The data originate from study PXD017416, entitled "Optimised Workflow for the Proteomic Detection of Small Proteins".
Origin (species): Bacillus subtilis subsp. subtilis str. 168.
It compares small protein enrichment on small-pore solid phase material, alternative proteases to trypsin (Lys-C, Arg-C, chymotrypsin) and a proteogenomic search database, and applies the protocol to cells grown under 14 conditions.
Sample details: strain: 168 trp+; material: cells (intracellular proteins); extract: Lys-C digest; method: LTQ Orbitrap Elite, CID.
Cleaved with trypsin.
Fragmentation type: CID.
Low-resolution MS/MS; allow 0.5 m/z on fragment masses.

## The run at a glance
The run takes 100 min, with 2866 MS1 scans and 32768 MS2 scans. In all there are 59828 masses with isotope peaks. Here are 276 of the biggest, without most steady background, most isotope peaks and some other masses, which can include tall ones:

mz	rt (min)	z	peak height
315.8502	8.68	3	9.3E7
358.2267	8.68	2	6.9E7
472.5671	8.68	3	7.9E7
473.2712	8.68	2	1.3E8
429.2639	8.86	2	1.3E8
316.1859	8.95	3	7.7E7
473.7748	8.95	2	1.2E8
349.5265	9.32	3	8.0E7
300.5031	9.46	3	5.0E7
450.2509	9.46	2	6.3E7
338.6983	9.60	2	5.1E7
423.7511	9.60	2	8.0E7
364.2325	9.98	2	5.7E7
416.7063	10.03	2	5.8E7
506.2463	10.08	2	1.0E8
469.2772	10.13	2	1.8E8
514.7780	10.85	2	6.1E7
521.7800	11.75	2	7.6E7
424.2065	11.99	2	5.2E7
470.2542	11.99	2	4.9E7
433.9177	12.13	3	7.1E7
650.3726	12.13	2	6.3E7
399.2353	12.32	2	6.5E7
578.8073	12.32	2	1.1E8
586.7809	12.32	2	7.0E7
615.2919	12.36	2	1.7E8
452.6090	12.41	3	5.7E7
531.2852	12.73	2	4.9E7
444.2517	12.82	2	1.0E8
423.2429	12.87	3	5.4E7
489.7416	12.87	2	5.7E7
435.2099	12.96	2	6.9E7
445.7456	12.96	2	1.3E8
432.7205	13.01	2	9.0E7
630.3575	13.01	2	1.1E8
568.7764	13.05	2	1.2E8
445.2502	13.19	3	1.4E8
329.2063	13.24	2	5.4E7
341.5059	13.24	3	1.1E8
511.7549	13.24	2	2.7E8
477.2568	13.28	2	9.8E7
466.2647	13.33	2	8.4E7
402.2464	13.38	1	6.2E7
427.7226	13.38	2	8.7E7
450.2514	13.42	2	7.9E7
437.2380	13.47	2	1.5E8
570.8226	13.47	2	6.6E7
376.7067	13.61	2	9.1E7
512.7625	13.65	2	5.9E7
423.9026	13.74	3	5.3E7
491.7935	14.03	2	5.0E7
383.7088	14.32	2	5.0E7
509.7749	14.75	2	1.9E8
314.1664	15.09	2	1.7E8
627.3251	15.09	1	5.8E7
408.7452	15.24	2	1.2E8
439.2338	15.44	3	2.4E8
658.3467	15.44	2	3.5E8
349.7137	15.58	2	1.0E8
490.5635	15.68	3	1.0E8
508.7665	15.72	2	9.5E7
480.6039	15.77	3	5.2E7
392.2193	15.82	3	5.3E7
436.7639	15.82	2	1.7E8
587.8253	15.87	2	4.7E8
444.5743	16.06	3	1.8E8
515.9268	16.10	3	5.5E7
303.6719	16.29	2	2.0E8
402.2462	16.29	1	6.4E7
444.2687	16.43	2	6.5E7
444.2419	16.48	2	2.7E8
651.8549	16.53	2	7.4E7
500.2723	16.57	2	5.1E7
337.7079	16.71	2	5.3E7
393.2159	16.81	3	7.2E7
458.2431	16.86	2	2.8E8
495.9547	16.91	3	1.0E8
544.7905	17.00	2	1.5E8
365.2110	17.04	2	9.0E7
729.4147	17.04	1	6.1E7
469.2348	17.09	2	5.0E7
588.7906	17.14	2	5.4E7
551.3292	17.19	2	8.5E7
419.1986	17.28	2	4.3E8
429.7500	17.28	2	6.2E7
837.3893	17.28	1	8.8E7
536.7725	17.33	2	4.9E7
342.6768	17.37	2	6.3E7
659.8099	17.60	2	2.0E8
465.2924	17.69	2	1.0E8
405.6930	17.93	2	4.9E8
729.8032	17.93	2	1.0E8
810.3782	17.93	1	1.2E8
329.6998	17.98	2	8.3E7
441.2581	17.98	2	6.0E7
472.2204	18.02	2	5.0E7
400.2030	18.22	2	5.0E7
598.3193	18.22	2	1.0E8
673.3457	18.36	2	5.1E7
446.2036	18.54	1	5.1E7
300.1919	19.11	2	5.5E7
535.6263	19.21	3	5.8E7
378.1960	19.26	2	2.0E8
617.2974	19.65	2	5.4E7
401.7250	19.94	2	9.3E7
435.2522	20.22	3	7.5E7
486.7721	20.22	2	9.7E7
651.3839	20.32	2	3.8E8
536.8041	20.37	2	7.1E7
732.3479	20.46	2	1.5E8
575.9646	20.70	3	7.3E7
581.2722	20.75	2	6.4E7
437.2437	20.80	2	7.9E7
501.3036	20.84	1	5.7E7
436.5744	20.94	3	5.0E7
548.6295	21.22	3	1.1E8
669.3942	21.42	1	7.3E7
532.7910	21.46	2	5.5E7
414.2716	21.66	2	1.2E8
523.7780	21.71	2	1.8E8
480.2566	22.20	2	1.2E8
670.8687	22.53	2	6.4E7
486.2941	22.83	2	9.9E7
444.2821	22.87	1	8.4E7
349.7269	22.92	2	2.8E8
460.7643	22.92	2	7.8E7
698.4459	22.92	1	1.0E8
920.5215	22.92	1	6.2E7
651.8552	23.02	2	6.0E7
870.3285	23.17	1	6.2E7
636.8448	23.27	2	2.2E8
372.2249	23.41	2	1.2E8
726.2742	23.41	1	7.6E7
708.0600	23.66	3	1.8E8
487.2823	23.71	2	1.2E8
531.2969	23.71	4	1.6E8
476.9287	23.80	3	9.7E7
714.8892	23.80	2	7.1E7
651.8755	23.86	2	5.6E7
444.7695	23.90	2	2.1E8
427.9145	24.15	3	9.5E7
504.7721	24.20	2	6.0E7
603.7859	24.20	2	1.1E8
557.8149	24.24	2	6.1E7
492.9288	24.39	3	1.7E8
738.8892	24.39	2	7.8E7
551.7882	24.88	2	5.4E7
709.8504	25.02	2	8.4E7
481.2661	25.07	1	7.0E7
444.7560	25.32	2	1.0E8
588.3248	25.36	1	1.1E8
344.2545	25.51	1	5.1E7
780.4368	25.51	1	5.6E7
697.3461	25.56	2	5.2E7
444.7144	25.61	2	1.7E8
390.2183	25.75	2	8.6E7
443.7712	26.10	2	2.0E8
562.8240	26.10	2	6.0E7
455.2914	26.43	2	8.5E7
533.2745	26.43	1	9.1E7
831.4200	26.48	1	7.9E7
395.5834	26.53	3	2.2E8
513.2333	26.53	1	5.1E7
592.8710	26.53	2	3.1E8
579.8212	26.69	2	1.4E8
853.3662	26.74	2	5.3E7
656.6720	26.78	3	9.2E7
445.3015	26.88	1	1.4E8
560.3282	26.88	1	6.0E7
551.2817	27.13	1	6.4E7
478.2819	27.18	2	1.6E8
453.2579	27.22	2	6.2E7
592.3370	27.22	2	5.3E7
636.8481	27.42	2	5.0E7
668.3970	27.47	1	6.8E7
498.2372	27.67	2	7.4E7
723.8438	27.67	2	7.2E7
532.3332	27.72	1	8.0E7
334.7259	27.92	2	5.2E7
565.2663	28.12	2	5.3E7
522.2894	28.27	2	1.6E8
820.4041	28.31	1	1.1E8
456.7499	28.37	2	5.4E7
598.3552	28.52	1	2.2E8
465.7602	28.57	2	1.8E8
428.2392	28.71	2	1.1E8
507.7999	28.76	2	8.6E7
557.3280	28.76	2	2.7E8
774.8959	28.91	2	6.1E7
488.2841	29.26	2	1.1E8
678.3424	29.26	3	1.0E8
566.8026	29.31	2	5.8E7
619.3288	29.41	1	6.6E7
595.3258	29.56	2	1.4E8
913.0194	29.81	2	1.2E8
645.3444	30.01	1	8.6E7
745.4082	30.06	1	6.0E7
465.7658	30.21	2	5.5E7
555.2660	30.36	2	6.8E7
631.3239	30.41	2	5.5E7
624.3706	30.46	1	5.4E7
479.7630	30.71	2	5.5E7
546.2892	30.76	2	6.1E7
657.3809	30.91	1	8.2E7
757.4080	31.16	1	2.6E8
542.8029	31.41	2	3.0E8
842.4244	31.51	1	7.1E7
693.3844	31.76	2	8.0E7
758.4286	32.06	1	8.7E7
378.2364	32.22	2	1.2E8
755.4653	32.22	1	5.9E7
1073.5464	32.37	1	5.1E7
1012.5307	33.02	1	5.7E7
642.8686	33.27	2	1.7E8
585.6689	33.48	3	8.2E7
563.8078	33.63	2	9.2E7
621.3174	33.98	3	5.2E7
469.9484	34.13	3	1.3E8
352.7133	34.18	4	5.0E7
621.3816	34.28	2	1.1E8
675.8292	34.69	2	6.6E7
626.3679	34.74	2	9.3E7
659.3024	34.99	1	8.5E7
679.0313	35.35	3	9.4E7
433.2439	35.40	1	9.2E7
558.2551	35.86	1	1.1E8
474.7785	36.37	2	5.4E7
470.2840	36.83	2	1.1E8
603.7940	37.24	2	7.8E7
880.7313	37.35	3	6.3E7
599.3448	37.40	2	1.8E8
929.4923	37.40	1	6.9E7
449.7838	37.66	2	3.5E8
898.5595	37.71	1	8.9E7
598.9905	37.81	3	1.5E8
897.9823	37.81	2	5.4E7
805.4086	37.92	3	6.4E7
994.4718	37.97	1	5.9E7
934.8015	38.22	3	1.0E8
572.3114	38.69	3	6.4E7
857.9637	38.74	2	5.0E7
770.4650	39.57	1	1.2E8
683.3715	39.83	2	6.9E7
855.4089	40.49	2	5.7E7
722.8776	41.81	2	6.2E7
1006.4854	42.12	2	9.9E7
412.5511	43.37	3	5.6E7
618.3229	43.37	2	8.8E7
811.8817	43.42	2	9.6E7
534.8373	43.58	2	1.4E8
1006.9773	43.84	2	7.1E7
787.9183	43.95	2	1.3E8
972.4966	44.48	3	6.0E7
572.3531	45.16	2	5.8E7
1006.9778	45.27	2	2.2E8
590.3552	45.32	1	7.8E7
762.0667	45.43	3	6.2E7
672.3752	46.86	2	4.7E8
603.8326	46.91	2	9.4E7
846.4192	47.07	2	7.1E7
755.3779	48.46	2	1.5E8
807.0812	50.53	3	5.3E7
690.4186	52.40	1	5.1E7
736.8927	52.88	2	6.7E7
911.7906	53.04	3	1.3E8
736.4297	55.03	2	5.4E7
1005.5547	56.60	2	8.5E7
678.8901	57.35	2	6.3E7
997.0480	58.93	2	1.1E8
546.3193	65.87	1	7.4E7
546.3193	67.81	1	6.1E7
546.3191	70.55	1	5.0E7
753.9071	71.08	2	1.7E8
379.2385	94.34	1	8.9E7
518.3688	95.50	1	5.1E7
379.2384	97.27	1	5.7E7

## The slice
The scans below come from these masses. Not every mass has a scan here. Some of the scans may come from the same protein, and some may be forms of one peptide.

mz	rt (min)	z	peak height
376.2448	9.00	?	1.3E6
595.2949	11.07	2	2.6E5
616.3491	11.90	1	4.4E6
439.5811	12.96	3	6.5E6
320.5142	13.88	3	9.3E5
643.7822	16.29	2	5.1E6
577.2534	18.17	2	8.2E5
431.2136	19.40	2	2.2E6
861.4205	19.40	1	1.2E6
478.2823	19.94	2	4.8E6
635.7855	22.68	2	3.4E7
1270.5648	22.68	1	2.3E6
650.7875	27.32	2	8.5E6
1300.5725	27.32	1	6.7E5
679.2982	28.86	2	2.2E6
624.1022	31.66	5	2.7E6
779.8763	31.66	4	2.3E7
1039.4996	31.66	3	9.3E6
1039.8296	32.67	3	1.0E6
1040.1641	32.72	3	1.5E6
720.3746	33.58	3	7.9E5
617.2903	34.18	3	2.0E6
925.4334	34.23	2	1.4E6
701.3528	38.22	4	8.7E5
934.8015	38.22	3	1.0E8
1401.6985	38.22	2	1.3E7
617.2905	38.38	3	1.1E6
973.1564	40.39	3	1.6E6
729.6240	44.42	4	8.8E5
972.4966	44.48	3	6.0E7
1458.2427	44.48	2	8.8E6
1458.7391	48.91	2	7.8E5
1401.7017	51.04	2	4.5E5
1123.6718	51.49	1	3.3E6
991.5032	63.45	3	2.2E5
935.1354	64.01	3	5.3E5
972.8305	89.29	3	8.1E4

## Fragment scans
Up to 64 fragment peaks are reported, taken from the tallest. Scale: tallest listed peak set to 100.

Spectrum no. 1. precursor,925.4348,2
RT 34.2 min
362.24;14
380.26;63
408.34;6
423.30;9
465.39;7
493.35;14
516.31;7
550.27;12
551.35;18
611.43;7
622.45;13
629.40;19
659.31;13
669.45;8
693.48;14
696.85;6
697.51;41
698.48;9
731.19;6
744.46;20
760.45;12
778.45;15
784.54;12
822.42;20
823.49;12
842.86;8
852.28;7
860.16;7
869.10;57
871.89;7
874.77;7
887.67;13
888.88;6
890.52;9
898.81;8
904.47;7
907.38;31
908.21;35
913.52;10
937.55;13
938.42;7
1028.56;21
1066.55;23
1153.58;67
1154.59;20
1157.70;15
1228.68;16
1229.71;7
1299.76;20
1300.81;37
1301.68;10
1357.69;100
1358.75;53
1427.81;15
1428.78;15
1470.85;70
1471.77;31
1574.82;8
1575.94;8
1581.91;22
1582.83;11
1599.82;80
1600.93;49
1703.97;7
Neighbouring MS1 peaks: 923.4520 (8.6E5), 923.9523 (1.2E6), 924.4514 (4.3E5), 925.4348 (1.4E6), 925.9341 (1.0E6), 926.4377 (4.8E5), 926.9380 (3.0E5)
Interpretation: IHEIGFSEDEAAQFEK 0.99
Source protein: General stress protein 17M (yflT, P80241)
Assigned peaks:
mz,ion
1357.69,y12
1599.82,y14
1470.85,y13
1153.58,y10
380.26,b3
869.10,y15++
1358.75,y12 isotope
1600.93,y14 isotope
697.51,b6
1300.81,y11
1471.77,y13 isotope
1066.55,y9
1028.56,b9
822.42,y7
1299.76,b12
1154.59,y10 isotope
551.35,y4
1228.68,b11
1428.78,b13 isotope
1427.81,b13
1157.70,b10
693.48,y6
362.24,b3-H2O
493.35,b4
622.45,y5
937.55,y8
784.54,b7
550.27,b5
823.49,y7 isotope
1301.68,y11 isotope
913.52,b8
698.48,b6 isotope
423.30,y3
669.45,a6
1574.82,b14
1575.94,b14 isotope
465.39,a4
1703.97,b15
860.16,y15-H2O++
1229.71,b11 isotope
938.42,y8 isotope

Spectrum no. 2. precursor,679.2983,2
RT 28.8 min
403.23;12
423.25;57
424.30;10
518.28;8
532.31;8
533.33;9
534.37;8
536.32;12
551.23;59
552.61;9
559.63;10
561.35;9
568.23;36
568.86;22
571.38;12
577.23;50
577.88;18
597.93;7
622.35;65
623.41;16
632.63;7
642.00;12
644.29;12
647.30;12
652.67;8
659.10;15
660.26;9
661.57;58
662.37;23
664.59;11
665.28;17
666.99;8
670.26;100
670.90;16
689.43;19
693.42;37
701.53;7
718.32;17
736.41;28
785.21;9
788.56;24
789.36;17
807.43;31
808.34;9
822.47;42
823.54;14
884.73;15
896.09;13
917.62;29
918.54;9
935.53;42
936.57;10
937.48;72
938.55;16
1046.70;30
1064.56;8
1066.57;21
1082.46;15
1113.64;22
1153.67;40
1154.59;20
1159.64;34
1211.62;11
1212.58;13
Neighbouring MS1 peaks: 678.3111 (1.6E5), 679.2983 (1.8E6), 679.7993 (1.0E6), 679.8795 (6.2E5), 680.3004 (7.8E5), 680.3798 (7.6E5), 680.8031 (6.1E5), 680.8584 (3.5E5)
Against scan 1, this peptide measures about 492.27 Da lighter. The peaks in common include scan 1's y3, y4, y5, y6, y7, y8, y9 and y10. Moved by the same mass: that scan's b9 to 536.32 (b5 here), b10 to 665.28 (b6 here), b11 to 736.41 (b7 here), b12 to 807.43 (b8 here), b13 to 935.53 (b9 here).
Interpretation: GFSEDEAAQFEK 0.99
Source protein: General stress protein 17M (yflT, P80241)
Assigned peaks:
mz,ion
670.26,p-H2O++
937.48,y8
622.35,y5
551.23,y4
423.25,y3
577.23,y10++
935.53,b9
822.47,y7
1153.67,y10
693.42,y6
807.43,b8
736.41,b7
1066.57,y9
1154.59,y10 isotope
718.32,b7-H2O
665.28,b6
623.41,y5 isotope
938.55,y8 isotope
1082.46,b10
823.54,y7 isotope
536.32,b5
647.30,b6-H2O
403.23,b4-H2O
1211.62,b11
424.30,y3 isotope
936.57,b9 isotope
533.33,y4-H2O
808.34,b8 isotope
518.28,b5-H2O
1064.56,b10-H2O

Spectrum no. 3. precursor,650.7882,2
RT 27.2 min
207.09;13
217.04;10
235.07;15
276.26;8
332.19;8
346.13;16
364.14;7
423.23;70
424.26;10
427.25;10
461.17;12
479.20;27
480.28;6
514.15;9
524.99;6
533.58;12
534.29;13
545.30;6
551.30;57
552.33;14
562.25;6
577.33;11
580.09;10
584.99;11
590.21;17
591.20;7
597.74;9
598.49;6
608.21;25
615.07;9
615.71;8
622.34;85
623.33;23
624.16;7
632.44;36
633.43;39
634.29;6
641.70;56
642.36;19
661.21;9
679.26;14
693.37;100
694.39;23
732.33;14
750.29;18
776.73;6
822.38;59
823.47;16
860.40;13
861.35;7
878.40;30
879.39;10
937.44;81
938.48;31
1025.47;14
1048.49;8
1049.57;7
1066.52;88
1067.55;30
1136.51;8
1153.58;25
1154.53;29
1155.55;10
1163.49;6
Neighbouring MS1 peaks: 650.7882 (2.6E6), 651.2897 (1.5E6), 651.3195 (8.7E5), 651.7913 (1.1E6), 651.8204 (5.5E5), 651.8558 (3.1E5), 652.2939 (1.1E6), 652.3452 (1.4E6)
Relative to scan 2, the neutral mass is about 57.02 Da lighter. Shared peaks include that scan's y4, y5, y6, y7, y8, y9, y10 and y10++. Shifted by that mass: that scan's b5 to 479.20 (b4 here), b6 to 608.21 (b5 here), b7 to 679.26 (b6 here), b8 to 750.29 (b7 here), b9 to 878.40 (b8 here).
Interpretation: FSEDEAAQFEK 0.99
Source protein: General stress protein 17M (yflT, P80241)
Assigned peaks:
mz,ion
693.37,y6
1066.52,y9
622.34,y5
937.44,y8
423.23,y3
822.38,y7
551.30,y4
641.70,p-H2O++
938.48,y8 isotope
878.40,b8
1067.55,y9 isotope
1154.53,b10
479.20,b4
608.21,b5
1153.58,y10
623.33,y5 isotope
694.39,y6 isotope
750.29,b7
590.21,b5-H2O
823.47,y7 isotope
346.13,b3-H2O
235.07,b2
732.33,b7-H2O
679.26,b6
1025.47,b9
552.33,y4 isotope
860.40,b8-H2O
207.09,a2
461.17,b4-H2O
577.33,y10++
217.04,b2-H2O
879.39,b8 isotope
424.26,y3 isotope
1155.55,b10 isotope
661.21,b6-H2O
276.26,y2
1048.49,y9-H2O
591.20,b5-H2O isotope
364.14,b3
480.28,b4 isotope

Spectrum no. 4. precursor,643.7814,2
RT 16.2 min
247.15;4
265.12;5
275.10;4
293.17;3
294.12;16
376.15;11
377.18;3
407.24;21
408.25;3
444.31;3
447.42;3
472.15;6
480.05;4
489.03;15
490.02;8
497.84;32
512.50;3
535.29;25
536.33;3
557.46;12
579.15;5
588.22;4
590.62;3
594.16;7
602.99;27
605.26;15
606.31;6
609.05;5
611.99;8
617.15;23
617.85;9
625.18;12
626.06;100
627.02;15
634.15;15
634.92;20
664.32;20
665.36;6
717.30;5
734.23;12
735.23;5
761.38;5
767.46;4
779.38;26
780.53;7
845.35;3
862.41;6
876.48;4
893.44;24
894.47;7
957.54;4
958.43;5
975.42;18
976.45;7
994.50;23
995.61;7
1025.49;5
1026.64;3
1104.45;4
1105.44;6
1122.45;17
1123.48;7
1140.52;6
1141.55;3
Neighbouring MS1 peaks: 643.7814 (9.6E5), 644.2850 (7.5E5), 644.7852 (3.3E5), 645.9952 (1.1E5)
Interpretation: EYTNDEQLM(ox)K 0.99
Source protein: General stress protein 17M (yflT, P80241)
Assigned peaks:
mz,ion
497.84,y8++
779.38,y6
535.29,y4
893.44,y7
994.50,y8
407.24,y3
634.92,p-H2O++
664.32,y5
975.42,b8-H2O
1122.45,b9-H2O
294.12,y2
605.26,b5-H2O
734.23,b6-H2O
376.15,b3-H2O
780.53,y6 isotope
995.61,y8 isotope
894.47,y7 isotope
665.36,y5 isotope
862.41,b7-H2O
761.38,y6-H2O
265.12,a2
275.10,b2-H2O
876.48,y7-NH3
293.17,b2
408.25,y3 isotope
536.33,y4 isotope

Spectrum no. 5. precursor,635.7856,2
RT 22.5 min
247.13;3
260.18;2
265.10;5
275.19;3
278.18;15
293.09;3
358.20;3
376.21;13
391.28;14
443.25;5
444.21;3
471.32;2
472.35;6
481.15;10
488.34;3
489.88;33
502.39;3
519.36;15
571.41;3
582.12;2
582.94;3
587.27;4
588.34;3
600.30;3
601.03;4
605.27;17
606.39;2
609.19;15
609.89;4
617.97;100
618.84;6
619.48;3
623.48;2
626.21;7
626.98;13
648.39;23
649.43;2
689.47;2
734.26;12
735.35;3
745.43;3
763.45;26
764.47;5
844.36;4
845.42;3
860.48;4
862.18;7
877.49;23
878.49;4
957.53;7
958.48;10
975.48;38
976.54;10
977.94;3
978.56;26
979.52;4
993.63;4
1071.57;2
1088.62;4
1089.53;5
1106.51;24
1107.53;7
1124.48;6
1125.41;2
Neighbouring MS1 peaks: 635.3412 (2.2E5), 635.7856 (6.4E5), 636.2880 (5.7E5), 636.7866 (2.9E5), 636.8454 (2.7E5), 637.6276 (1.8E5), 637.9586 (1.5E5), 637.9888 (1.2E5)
Against scan 4, this peptide measures about 15.99 Da lighter. The peaks in common include scan 4's b2. Moved by the same mass: that scan's y2 to 278.18, y3 to 391.28, y4 to 519.36, y5 to 648.39, y6 to 763.45.
Interpretation: EYTNDEQLMK 0.99
Source protein: General stress protein 17M (yflT, P80241)
Assigned peaks:
mz,ion
975.48,b8-H2O
489.88,y8++
763.45,y6
978.56,y8
1106.51,b9-H2O
648.39,y5
877.49,y7
605.27,b5-H2O
278.18,y2
519.36,y4
391.28,y3
626.98,p-H2O++
376.21,b3-H2O
734.26,b6-H2O
976.54,b8-H2O isotope
1124.48,b9
265.10,a2
764.47,y6 isotope
860.48,y7-NH3
979.52,y8 isotope
878.49,y7 isotope
275.19,b2-H2O
745.43,y6-H2O
571.41,y9++
502.39,y4-NH3
293.09,b2
260.18,y2-H2O
649.43,y5 isotope
1125.41,b9 isotope

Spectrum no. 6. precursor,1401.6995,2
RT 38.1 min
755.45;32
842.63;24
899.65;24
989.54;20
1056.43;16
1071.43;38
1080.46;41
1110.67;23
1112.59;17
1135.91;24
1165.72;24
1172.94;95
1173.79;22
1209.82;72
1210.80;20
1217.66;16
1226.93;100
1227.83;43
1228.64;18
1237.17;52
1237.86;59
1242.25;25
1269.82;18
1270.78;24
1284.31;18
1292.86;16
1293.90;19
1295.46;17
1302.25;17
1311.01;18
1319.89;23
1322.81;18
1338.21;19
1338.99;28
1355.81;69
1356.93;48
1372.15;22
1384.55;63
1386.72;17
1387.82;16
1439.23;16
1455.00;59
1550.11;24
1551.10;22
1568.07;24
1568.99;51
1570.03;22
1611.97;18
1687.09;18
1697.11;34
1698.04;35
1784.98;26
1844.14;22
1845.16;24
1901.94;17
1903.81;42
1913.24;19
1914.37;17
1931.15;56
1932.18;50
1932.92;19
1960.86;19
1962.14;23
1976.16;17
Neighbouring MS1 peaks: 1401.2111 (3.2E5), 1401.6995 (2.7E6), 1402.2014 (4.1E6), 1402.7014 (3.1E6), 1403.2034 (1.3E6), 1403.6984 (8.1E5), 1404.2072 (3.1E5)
Interpretation: SLEEGQEVSFEIVEGNRGPQASNVVK 0.90
Source protein: Cold shock protein CspD (cspD, P51777)
Assigned peaks:
mz,ion
1226.93,y12
1172.94,y22++ or b22++
1355.81,y13
1455.00,y14
1931.15,y18
1237.17,y23++
1932.18,y18 isotope
1356.93,y13 isotope
1227.83,y12 isotope
1903.81,b17
1080.46,y20++
1698.04,y16 isotope
1697.11,y16
755.45,b7-H2O
842.63,y8
1845.16,y17 isotope
899.65,y9
1568.07,y15
1844.14,y17
1960.86,b18
1217.66,b11-H2O

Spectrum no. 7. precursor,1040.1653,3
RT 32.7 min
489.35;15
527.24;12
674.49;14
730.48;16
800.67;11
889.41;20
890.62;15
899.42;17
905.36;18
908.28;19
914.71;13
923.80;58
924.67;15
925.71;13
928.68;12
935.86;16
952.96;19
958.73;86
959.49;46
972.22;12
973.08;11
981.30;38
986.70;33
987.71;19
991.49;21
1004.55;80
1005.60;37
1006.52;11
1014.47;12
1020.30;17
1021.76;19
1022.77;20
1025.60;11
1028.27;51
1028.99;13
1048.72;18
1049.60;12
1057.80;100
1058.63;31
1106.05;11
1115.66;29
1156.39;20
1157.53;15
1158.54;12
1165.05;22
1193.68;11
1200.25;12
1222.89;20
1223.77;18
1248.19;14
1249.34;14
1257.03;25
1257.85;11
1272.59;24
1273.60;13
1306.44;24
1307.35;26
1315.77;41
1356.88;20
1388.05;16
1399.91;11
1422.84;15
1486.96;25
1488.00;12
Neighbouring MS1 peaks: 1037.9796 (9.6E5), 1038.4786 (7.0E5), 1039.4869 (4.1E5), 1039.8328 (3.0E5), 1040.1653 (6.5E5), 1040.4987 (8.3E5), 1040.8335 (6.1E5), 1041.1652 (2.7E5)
Interpretation: EDVYVLAHDDDR(cit)TERLADN(deam)TNANTIGAK 0.45; or EDVYVLAHDDDR(cit)TERLADNTN(deam)ANTIGAK 0.15; or EDVYVLAHDDDR(cit)TERLADNTNAN(deam)TIGAK 0.10; or EDVYVLAHDDDRTER(cit)LADN(deam)TNANTIGAK 0.05
Source protein: General stress protein 17M (yflT, P80241), if the peptide is right
Assigned peaks (top candidate):
mz,ion
1057.80,b18++
1004.55,y10
923.80,y17++
1315.77,b23++
981.30,y18++
1005.60,y10 isotope
1115.66,b19++
1257.03,y23++
1486.96,b27++
1272.59,b11
1165.05,y21++
889.41,y9
899.42,b15-H2O++ or a8
1388.05,y25++
730.48,y14++
1422.84,b25++
489.35,y5
674.49,y7
1273.60,b11 isotope

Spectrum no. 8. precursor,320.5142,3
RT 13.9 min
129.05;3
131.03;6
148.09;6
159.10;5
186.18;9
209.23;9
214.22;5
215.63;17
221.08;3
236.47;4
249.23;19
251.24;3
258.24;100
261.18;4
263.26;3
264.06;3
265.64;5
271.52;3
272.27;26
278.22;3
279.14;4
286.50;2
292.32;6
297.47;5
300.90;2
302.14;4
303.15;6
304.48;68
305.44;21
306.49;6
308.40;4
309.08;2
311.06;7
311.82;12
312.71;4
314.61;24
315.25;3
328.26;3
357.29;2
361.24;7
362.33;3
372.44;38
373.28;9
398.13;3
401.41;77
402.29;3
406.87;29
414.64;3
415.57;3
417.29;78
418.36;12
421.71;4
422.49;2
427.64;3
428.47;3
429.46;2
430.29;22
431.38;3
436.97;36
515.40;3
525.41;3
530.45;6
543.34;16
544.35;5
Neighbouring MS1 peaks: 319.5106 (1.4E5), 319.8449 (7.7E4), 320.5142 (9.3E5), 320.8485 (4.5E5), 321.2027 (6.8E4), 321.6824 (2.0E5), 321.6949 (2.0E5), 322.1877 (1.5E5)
Interpretation: KGDELRNK 0.40
Source protein: General stress protein 17M (yflT, P80241), if the peptide is right
Assigned peaks:
mz,ion
417.29,y3
314.61,p-H2O+++
430.29,b4
215.63,b4++
543.34,b5
418.36,y3 isotope
209.23,y3++
186.18,b2
530.45,y4
544.35,b5 isotope
261.18,y2
431.38,b4 isotope

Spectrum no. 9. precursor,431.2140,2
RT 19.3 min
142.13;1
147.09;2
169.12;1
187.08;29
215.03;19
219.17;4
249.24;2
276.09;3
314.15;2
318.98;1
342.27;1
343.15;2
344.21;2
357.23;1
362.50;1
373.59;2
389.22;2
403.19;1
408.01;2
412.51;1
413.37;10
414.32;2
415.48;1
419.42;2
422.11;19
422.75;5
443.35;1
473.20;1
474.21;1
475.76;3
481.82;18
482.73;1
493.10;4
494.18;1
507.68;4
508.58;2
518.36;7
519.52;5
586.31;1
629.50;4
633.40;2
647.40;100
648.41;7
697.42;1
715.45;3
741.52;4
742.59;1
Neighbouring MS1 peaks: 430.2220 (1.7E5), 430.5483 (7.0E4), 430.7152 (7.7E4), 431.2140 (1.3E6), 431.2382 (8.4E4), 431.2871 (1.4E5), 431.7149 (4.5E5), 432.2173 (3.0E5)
Interpretation: DVEELQ(deam)K 0.99
Source protein: General stress protein 17M (yflT, P80241)
Assigned peaks:
mz,ion
647.40,y5
187.08,a2
422.11,p-H2O++
215.03,b2
648.41,y5 isotope
518.36,y4
629.50,y5-H2O
715.45,b6
276.09,y2
344.21,b3
147.09,y1

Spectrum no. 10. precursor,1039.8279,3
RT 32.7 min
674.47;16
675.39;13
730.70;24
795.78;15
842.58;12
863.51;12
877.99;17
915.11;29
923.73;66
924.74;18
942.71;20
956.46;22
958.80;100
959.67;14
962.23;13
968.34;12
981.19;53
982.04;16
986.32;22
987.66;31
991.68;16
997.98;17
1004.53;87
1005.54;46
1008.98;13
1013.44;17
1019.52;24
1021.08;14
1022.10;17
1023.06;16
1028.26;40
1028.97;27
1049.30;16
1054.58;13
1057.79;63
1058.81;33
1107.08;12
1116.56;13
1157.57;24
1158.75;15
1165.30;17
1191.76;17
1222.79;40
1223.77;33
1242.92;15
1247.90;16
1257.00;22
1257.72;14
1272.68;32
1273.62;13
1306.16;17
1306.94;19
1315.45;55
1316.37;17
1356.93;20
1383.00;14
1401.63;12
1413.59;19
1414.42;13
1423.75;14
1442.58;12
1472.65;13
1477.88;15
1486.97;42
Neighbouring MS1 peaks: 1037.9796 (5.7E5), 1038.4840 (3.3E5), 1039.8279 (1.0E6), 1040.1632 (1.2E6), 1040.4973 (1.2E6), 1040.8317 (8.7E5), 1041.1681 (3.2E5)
Interpretation: EDVYVLAHDDDRTERLADNTN(deam)ANTIGAK 0.40; or EDVYVLAHDDDRTERLADNTNAN(deam)TIGAK 0.20; or EDVYVLAHDDDRTERLADN(deam)TNANTIGAK 0.15
Source protein: General stress protein 17M (yflT, P80241), if the peptide is right
Assigned peaks (top candidate):
mz,ion
958.80,y26+++
1004.53,y10
923.73,y17++
1057.79,b18++
1315.45,b23++
981.19,y18++
1005.54,y10 isotope
1222.79,b21++
1272.68,b11
730.70,y14++
1157.57,b10
1257.00,y23++
1306.16,y24++ or b23-H2O++
1165.30,b20++
674.47,y7
1158.75,b10 isotope
1273.62,b11 isotope

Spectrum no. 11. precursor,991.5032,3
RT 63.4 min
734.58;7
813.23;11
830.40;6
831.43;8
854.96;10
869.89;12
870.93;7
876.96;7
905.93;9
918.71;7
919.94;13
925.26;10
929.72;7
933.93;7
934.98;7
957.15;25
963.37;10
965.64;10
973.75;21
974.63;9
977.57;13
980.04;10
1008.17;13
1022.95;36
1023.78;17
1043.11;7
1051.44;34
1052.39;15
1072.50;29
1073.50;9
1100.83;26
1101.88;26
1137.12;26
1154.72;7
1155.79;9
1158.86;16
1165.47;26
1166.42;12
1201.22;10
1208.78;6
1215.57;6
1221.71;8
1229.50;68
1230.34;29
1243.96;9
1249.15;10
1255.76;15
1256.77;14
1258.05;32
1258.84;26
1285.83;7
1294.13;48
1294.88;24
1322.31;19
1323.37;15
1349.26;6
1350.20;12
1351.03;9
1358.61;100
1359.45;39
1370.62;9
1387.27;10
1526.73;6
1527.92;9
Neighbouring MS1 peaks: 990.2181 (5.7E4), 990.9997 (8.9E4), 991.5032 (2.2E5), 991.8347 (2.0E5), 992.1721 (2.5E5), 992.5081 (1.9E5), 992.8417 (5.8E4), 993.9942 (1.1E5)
Interpretation: SLEEGQE(cam)VSFEIVEGNRGPQASNVVKL 0.15; or SLEE(cam)GQEVSFEIVEGNRGPQASNVVKL 0.10; or SLE(cam)EGQEVSFEIVEGNRGPQASNVVKL 0.05
Source protein: Cold shock protein CspD (cspD, P51777), if the peptide is right
Assigned peaks (top candidate):
mz,ion
1229.50,y22++
1022.95,y19++
1258.05,b23++ or y23++
1072.50,y20++
1165.47,y21++
1322.31,y24++
813.23,b7-NH3
1201.22,b22++
905.93,y17++
830.40,b7

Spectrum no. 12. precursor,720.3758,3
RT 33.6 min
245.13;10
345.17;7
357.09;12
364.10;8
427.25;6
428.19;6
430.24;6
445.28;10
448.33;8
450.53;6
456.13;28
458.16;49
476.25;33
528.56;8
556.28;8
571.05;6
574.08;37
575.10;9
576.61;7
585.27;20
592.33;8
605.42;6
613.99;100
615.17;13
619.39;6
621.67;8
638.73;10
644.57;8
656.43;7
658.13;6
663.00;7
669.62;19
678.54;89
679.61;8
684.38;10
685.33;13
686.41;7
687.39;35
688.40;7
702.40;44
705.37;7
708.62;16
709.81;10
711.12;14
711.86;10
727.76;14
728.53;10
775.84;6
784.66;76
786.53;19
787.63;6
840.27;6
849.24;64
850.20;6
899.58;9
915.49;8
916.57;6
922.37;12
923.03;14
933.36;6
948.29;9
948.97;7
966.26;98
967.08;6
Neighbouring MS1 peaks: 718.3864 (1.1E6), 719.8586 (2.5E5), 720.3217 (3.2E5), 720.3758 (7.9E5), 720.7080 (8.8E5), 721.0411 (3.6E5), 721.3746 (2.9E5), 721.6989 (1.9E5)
Interpretation: EVSFEIVEGNRGPQASNVVK 0.99
Source protein: Cold shock protein CspD (cspD, P51777)
Assigned peaks:
mz,ion
613.99,y12++
966.26,y18++
678.54,y13++
784.66,y15++
849.24,y16++
687.39,b6-H2O
585.27,y11++
786.53,b7-H2O
727.76,y14++
922.37,y17++
445.28,b4-H2O
899.58,y9
644.57,y18+++
592.33,b5
915.49,b8-H2O
705.37,b6
345.17,y3
688.40,b6-H2O isotope
933.36,b8
787.63,b7-H2O isotope

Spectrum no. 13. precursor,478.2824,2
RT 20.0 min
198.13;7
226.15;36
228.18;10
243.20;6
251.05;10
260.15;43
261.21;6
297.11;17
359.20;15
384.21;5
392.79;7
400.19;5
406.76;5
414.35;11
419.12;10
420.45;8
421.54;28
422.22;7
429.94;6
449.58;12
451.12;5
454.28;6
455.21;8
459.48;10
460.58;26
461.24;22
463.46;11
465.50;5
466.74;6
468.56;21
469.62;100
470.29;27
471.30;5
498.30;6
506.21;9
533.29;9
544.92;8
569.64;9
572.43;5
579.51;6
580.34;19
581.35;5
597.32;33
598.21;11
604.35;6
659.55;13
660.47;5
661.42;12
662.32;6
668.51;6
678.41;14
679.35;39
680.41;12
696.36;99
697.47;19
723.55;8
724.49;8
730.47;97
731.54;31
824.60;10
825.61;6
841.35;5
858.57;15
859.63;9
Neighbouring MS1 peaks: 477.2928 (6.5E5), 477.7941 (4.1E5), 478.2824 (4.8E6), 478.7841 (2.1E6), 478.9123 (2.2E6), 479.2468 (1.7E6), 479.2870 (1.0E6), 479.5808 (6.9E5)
Interpretation: PQASNVVKL 0.99
Source protein: Cold shock protein CspD (cspD, P51777)
Assigned peaks:
mz,ion
469.62,p-H2O++
696.36,b7
730.47,y7
260.15,y2
679.35,b7-NH3
226.15,b2
597.32,b6
731.54,y7 isotope
697.47,b7 isotope
580.34,b6-NH3
297.11,b3
858.57,y8
359.20,y3
678.41,b7-H2O
659.55,y6
680.41,b7-NH3 isotope
598.21,b6 isotope
824.60,b8
859.63,y8 isotope
198.13,a2
243.20,y2-NH3
498.30,b5
825.61,b8 isotope
429.94,y8++
660.47,y6 isotope
572.43,y5
581.35,b6-NH3 isotope
384.21,b4

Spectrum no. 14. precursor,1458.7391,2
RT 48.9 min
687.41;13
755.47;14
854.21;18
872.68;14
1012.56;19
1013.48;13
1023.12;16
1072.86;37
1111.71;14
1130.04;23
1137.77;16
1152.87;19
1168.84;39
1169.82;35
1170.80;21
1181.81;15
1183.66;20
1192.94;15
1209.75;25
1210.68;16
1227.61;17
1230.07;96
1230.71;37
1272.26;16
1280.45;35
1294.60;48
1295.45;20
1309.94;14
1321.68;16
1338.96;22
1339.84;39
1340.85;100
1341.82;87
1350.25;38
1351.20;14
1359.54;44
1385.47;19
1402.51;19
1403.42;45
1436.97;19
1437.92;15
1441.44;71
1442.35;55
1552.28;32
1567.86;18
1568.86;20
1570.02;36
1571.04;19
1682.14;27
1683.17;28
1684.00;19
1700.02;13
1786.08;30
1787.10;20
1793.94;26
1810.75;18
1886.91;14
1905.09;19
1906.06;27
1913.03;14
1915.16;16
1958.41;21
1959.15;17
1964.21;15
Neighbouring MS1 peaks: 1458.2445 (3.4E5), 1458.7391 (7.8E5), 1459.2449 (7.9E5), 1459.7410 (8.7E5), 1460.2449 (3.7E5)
Relative to scan 6, this peptide measures about 114.08 Da heavier. Moved by the same mass, divided by the ion's charge: scan 6's y12 to 1340.85 (y13 here), y14 to 1568.86 (y15 here), y15 to 1682.14 (y16 here), y23++ to 1294.60 (y24++ here).
Interpretation: SLEEGQEVSFEIVEGN(deam)RGPQASNVVKL 0.60; or SLEEGQEVSFEIVEGNRGPQ(deam)ASNVVKL 0.10; or SLEEGQEVSFEIVEGNRGPQASN(deam)VVKL 0.10
Source protein: Cold shock protein CspD (cspD, P51777)
Assigned peaks (top candidate):
mz,ion
1340.85,y13
1230.07,y23++ or b23++
1341.82,y13 isotope
1294.60,y24++
1168.84,y11
1072.86,y20++
1169.82,y11 isotope
1683.17,y16 isotope
1682.14,y16
1906.06,b17 isotope
1568.86,y15
1905.09,b17
1012.56,y10
1023.12,y19++
872.68,b8
755.47,b7-H2O
1886.91,b17-H2O
1013.48,y10 isotope

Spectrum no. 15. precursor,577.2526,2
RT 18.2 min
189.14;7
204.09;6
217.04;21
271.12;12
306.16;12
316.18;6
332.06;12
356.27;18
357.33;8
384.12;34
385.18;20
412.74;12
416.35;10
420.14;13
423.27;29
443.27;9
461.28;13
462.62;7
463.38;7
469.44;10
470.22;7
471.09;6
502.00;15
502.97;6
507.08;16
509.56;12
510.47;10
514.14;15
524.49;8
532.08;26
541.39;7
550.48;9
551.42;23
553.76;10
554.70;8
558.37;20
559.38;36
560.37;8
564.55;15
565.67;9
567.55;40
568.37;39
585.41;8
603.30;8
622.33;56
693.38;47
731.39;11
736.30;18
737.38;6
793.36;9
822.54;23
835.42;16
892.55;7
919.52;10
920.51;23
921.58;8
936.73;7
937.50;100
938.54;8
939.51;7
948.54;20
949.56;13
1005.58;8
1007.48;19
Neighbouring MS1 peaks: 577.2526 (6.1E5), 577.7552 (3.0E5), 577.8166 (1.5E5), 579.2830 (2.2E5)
Relative to scan 3, this peptide measures about 147.07 Da lighter. Shared peaks include scan 3's y3, y4, y5, y6, y7 and y8. Shifted by that mass: scan 3's b3 to 217.04 (b2 here), b4 to 332.06 (b3 here), b5 to 461.28 (b4 here), b7 to 603.30 (b6 here), b8 to 731.39 (b7 here).
Interpretation: SEDEAAQFEK 0.99
Source protein: General stress protein 17M (yflT, P80241)
Assigned peaks:
mz,ion
937.50,y8
622.33,y5
693.38,y6
423.27,y3
822.54,y7
551.42,y4
217.04,b2
1007.48,b9
514.14,b5-H2O
461.28,b4
332.06,b3
731.39,b7
469.44,y8++
443.27,b4-H2O
938.54,y8 isotope
603.30,b6
189.14,a2

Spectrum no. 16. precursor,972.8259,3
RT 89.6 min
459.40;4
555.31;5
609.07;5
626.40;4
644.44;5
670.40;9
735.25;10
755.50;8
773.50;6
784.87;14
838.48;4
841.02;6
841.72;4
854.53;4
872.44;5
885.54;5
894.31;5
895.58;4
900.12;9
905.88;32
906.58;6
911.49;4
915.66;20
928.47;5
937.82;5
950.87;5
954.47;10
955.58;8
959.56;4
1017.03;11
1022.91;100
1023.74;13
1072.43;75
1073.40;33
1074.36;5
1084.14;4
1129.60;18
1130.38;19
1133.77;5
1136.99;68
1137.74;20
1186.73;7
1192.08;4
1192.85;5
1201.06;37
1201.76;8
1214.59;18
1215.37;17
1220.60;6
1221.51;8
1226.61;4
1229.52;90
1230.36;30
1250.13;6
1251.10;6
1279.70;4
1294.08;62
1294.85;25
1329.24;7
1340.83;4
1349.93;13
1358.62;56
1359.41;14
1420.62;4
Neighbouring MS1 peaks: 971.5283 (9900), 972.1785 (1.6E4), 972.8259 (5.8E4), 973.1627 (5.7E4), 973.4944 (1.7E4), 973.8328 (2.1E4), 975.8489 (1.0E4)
Interpretation: SLEEGQEVSFEIVEGN(deam)RGPQASNVVKL 0.75; or SLEEGQEVSFEIVEGNRGPQ(deam)ASNVVKL 0.10
Source protein: Cold shock protein CspD (cspD, P51777)
Assigned peaks (top candidate):
mz,ion
1022.91,y19++
1229.52,y23++
1072.43,y20++
1136.99,y21++
1294.08,y24++
1358.62,y25++
1201.06,y22++
905.88,y17++
1129.60,b21++
784.87,y15++
1349.93,y25-H2O++
735.25,y14++
1329.24,b25++
773.50,b7
644.44,b6
872.44,b8
459.40,b4
959.56,b9
1279.70,b24++
1340.83,y13

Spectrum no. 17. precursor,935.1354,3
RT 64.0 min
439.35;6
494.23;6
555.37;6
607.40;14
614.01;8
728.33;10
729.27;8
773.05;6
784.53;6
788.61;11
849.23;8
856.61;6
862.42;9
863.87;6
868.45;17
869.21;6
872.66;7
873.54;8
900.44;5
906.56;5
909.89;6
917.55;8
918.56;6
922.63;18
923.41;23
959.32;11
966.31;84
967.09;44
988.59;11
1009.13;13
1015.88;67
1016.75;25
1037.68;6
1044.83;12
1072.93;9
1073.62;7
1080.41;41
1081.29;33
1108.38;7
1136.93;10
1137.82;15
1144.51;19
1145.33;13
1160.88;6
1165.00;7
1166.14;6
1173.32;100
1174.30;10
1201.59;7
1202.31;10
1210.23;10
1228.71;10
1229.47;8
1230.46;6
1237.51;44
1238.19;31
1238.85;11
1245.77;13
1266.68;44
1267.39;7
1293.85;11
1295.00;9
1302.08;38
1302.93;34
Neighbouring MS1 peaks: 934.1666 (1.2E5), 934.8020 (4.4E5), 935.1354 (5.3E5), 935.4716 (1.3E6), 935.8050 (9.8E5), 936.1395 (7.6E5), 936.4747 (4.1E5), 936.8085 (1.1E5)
Interpretation: SLEEGQEVSFEIVEGNRGPQASN(deam)VVK 0.50; or SLEEGQEVSFEIVEGNRGPQ(deam)ASNVVK 0.30; or SLEEGQEVSFEIVEGN(deam)RGPQASNVVK 0.05
Source protein: Cold shock protein CspD (cspD, P51777)
Assigned peaks (top candidate):
mz,ion
1173.32,y22++
966.31,y18++
1015.88,y19++
1237.51,y23++
1080.41,y20++
1302.08,y24++
923.41,y17++
1144.51,y21++
868.45,y24+++
959.32,b9
1228.71,y23-H2O++
728.33,y14++ or y7-H2O
900.44,y9

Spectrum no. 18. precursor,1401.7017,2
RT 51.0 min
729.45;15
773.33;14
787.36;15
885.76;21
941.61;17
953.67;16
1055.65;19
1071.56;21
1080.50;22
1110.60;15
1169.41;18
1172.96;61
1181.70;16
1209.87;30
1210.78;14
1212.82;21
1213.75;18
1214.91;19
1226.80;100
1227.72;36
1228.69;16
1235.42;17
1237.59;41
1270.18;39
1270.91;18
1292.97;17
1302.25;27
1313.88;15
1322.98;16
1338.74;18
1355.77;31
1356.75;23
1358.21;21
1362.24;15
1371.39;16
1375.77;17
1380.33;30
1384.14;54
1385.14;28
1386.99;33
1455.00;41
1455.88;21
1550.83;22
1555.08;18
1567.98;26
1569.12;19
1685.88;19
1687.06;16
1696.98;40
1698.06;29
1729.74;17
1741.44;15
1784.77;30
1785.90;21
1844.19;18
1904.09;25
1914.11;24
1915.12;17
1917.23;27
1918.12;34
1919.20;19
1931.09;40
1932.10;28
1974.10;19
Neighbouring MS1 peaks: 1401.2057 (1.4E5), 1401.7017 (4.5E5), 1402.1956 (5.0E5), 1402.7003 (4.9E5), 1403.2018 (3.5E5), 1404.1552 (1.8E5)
The same precursor as scan 6, but 13 min later. Recurring here: that scan's y12, y13, y14, y15, y16, y17, y18 and y23++.
Interpretation: SLEEGQEVSFEIVEGNRGPQASNVVK 0.99
Source protein: Cold shock protein CspD (cspD, P51777)
Assigned peaks:
mz,ion
1226.80,y12
1172.96,y22++ or b22++
1455.00,y14
1237.59,y23++
1696.98,y16
1931.09,y18
1227.72,y12 isotope
1355.77,y13
1698.06,y16 isotope
1932.10,y18 isotope
1567.98,y15
1904.09,b17
1914.11,y18-NH3
1356.75,y13 isotope
1455.88,y14 isotope
1358.21,y25++
1569.12,y15 isotope
1055.65,y10
1338.74,y13-NH3
1844.19,y17
1915.12,y18-NH3 isotope
941.61,b9-H2O
773.33,b7

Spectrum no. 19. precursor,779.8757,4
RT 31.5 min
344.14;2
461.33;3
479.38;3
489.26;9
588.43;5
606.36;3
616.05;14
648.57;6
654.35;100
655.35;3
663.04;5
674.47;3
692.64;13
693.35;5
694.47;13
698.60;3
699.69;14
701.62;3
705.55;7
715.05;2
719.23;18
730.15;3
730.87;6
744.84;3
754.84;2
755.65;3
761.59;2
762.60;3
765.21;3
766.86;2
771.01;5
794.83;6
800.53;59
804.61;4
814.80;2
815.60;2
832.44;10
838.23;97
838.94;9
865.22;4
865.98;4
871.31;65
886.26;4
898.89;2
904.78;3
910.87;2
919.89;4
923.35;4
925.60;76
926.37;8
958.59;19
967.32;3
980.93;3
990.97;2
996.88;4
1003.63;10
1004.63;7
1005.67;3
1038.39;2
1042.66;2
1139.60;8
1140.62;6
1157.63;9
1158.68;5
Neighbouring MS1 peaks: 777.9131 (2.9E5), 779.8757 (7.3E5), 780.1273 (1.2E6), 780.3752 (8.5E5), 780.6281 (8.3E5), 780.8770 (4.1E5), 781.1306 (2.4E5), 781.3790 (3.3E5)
Interpretation: EDVYVLAHDDDRTERLADNTNANTIGAK 0.99
Source protein: General stress protein 17M (yflT, P80241)
Assigned peaks:
mz,ion
654.35,y18+++
838.23,y23+++
925.60,y25+++
800.53,y22+++
958.59,y26+++
719.23,b6
616.05,y17+++
699.69,b18-H2O+++ or b18-NH3+++
692.64,y19+++
1003.63,y10
1157.63,b10
838.94,b22+++
489.26,y5
1139.60,b10-H2O
1004.63,y10 isotope
1140.62,b10-H2O isotope
1158.68,b10 isotope
730.15,y14++
606.36,b5
674.47,y7
344.14,b3
1042.66,b9

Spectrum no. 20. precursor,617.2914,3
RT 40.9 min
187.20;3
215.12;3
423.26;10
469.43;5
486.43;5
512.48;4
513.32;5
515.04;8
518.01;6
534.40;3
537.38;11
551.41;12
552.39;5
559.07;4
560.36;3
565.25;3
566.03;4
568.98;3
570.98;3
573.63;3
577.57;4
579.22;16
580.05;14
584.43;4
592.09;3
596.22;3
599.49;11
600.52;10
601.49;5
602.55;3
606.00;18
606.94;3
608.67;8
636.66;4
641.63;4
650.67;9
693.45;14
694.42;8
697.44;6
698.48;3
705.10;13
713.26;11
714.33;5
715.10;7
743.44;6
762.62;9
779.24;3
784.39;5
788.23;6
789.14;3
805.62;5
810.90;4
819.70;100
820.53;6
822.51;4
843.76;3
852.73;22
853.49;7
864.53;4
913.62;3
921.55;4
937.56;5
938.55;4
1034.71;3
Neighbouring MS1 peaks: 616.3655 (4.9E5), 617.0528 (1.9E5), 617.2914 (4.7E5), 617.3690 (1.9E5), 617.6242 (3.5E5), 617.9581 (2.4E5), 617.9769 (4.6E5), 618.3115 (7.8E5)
Same neutral mass as scan 1, in a different charge state, but 7 min later. Shared peaks include that scan's b6, b7, b8, y3, y4, y6, y7 and y8.
Interpretation: IHEIGFSEDEAAQFEK 0.99
Source protein: General stress protein 17M (yflT, P80241)
Assigned peaks:
mz,ion
852.73,b15++
606.00,b11-H2O++
579.22,b10++
693.45,y6
551.41,y4
423.26,y3
650.67,b12++ or y11++
694.42,y6 isotope
697.44,b6
784.39,b7
937.56,y8
469.43,y8++
552.39,y4 isotope
577.57,y10++
822.51,y7
913.62,b8
698.48,b6 isotope

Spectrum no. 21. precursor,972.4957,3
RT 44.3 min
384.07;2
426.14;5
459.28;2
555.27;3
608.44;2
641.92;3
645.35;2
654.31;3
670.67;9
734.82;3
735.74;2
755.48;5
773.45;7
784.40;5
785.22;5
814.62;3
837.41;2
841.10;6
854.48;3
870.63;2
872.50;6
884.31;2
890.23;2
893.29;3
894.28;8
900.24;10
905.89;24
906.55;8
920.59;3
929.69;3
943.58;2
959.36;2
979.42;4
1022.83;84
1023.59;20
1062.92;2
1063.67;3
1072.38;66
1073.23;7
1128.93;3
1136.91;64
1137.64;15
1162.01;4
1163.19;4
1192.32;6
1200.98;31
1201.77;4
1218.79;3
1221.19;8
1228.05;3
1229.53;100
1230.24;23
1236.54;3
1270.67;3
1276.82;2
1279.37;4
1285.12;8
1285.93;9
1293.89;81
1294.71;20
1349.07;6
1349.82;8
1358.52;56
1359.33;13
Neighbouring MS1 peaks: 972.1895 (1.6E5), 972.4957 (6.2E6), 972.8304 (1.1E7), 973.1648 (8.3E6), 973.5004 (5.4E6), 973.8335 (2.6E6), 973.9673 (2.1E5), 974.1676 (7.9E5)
Interpretation: SLEEGQEVSFEIVEGNRGPQASNVVKL 0.99
Source protein: Cold shock protein CspD (cspD, P51777)
Assigned peaks:
mz,ion
1229.53,b23++ or y23++
1022.83,y19++
1293.89,y24++
1072.38,y20++
1136.91,y21++
1358.52,y25++
1200.98,y22++
905.89,y17++ or y25+++
670.67,y13++
1285.12,y24-NH3++ or y24-H2O++
773.45,b7
841.10,y16++
872.50,b8
784.40,y15++
1279.37,b24++
734.82,y14++
854.48,b8-H2O
459.28,b4
959.36,b9

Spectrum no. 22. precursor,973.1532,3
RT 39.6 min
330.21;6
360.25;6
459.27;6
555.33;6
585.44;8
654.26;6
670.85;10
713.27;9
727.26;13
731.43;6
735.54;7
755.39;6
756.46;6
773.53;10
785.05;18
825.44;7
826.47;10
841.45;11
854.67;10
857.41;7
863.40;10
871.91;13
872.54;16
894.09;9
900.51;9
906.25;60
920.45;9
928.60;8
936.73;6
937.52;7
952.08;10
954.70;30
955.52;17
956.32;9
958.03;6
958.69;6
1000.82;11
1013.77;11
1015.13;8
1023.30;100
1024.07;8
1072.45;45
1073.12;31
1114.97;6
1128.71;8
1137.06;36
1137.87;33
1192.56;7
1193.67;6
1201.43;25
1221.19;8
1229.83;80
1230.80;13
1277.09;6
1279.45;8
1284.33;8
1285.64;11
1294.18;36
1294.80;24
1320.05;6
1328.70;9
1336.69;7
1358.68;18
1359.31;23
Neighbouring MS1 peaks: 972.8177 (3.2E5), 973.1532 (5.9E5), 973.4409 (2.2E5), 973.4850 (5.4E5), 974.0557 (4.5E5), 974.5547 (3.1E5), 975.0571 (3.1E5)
Interpretation: SLEEGQEVSFEIVEGNRGPQASN(deam)VVKL as its M+1 isotope 0.70; or SLEEGQEVSFEIVEGN(deam)RGPQASNVVKL as its M+1 isotope 0.10
Source protein: Cold shock protein CspD (cspD, P51777), if the peptide is right
Assigned peaks (top candidate):
mz,ion
1023.30,y19++
1229.83,y23++
906.25,y17++
1072.45,y20++
1294.18,y24++
1137.06,y21++
1201.43,y22++
1358.68,y25++
785.05,y15++
872.54,b8
1013.77,y10
841.45,y16++ or y8-H2O
773.53,b7
670.85,y13++
854.67,b8-H2O
863.40,y24+++
585.44,y11++
735.54,y14++
755.39,b7-H2O
731.43,y7
459.27,b4
330.21,b3

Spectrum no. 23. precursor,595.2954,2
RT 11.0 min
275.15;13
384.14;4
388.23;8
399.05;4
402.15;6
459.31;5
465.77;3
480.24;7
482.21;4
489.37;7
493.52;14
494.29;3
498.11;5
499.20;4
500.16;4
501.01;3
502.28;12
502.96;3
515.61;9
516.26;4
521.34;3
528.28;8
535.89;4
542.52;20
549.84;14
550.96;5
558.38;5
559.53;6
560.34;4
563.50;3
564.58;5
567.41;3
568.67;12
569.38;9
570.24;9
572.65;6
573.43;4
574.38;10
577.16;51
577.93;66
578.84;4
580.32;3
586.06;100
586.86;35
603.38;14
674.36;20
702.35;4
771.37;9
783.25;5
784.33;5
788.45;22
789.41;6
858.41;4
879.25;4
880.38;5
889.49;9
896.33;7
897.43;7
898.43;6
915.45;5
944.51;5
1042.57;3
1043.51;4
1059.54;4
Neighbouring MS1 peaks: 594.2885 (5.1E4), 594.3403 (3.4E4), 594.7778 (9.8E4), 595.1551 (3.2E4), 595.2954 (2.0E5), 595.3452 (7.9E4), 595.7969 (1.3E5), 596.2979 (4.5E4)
Interpretation: ADNTNANTIGAK 0.99
Source protein: General stress protein 17M (yflT, P80241)
Assigned peaks:
mz,ion
586.06,p-H2O++
788.45,y8
674.36,y7
603.38,y6
275.15,y3
502.28,y10++
771.37,y8-NH3
569.38,b6-H2O
889.49,y9
388.23,y4
897.43,b9-H2O
489.37,y5
402.15,b4
789.41,y8 isotope
498.11,b5-H2O
915.45,b9
784.33,b8-H2O
516.26,b5
1043.51,b11
384.14,b4-H2O

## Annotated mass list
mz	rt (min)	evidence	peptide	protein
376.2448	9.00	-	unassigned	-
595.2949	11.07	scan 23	ADNTNANTIGAK	yflT
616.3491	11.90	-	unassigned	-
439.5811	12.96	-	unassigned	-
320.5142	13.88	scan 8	KGDELRNK (only a guess)	yflT, if the peptide is right
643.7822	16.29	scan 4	EYTNDEQLM(ox)K	yflT
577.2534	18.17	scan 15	SEDEAAQFEK	yflT
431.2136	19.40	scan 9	DVEELQ(deam)K	yflT
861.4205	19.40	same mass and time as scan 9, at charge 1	DVEELQ(deam)K	yflT
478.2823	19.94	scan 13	PQASNVVKL	cspD
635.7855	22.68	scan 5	EYTNDEQLMK	yflT
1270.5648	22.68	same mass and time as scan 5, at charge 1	EYTNDEQLMK	yflT
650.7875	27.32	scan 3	FSEDEAAQFEK	yflT
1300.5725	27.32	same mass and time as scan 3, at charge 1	FSEDEAAQFEK	yflT
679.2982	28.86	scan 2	GFSEDEAAQFEK	yflT
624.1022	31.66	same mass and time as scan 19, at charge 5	EDVYVLAHDDDRTERLADNTNANTIGAK	yflT
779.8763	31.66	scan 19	EDVYVLAHDDDRTERLADNTNANTIGAK	yflT
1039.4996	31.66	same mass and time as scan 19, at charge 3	EDVYVLAHDDDRTERLADNTNANTIGAK	yflT
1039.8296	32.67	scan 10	EDVYVLAHDDDRTERLADNTN(deam)ANTIGAK (only a guess)	yflT, if the peptide is right
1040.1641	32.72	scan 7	EDVYVLAHDDDR(cit)TERLADN(deam)TNANTIGAK (only a guess)	yflT, if the peptide is right
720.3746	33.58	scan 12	EVSFEIVEGNRGPQASNVVK	cspD
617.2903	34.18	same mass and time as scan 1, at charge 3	IHEIGFSEDEAAQFEK	yflT
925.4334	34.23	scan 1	IHEIGFSEDEAAQFEK	yflT
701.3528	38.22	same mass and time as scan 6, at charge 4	SLEEGQEVSFEIVEGNRGPQASNVVK	cspD
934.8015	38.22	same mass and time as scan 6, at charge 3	SLEEGQEVSFEIVEGNRGPQASNVVK	cspD
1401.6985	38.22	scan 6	SLEEGQEVSFEIVEGNRGPQASNVVK	cspD
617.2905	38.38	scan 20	IHEIGFSEDEAAQFEK	yflT
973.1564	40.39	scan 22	SLEEGQEVSFEIVEGNRGPQASN(deam)VVKL as its M+1 isotope (uncertain)	cspD, if the peptide is right
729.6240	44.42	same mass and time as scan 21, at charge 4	SLEEGQEVSFEIVEGNRGPQASNVVKL	cspD
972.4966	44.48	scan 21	SLEEGQEVSFEIVEGNRGPQASNVVKL	cspD
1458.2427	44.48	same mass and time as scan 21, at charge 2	SLEEGQEVSFEIVEGNRGPQASNVVKL	cspD
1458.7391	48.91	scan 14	SLEEGQEVSFEIVEGN(deam)RGPQASNVVKL (site uncertain)	cspD
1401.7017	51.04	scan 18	SLEEGQEVSFEIVEGNRGPQASNVVK	cspD
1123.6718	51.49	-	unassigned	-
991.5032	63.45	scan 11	SLEEGQE(cam)VSFEIVEGNRGPQASNVVKL (only a guess)	cspD, if the peptide is right
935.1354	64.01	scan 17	SLEEGQEVSFEIVEGNRGPQASN(deam)VVK (site uncertain)	cspD
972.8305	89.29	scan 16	SLEEGQEVSFEIVEGN(deam)RGPQASNVVKL (site uncertain)	cspD

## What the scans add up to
- Scans 1, 2, 3, 4, 5, 9, 15, 19, 20 and 23: 8 peptides of General stress protein 17M (yflT, P80241). These scans cover residues 7-23, 29-56 and 79-94 of its 115 residues. Scans 7, 8 and 10 may belong here too.
- Scans 6, 12, 13, 14, 16, 17, 18 and 21: 4 peptides of Cold shock protein CspD (cspD, P51777). These scans cover residues 40-66 of its 66 residues. Scans 11 and 22 may belong here too.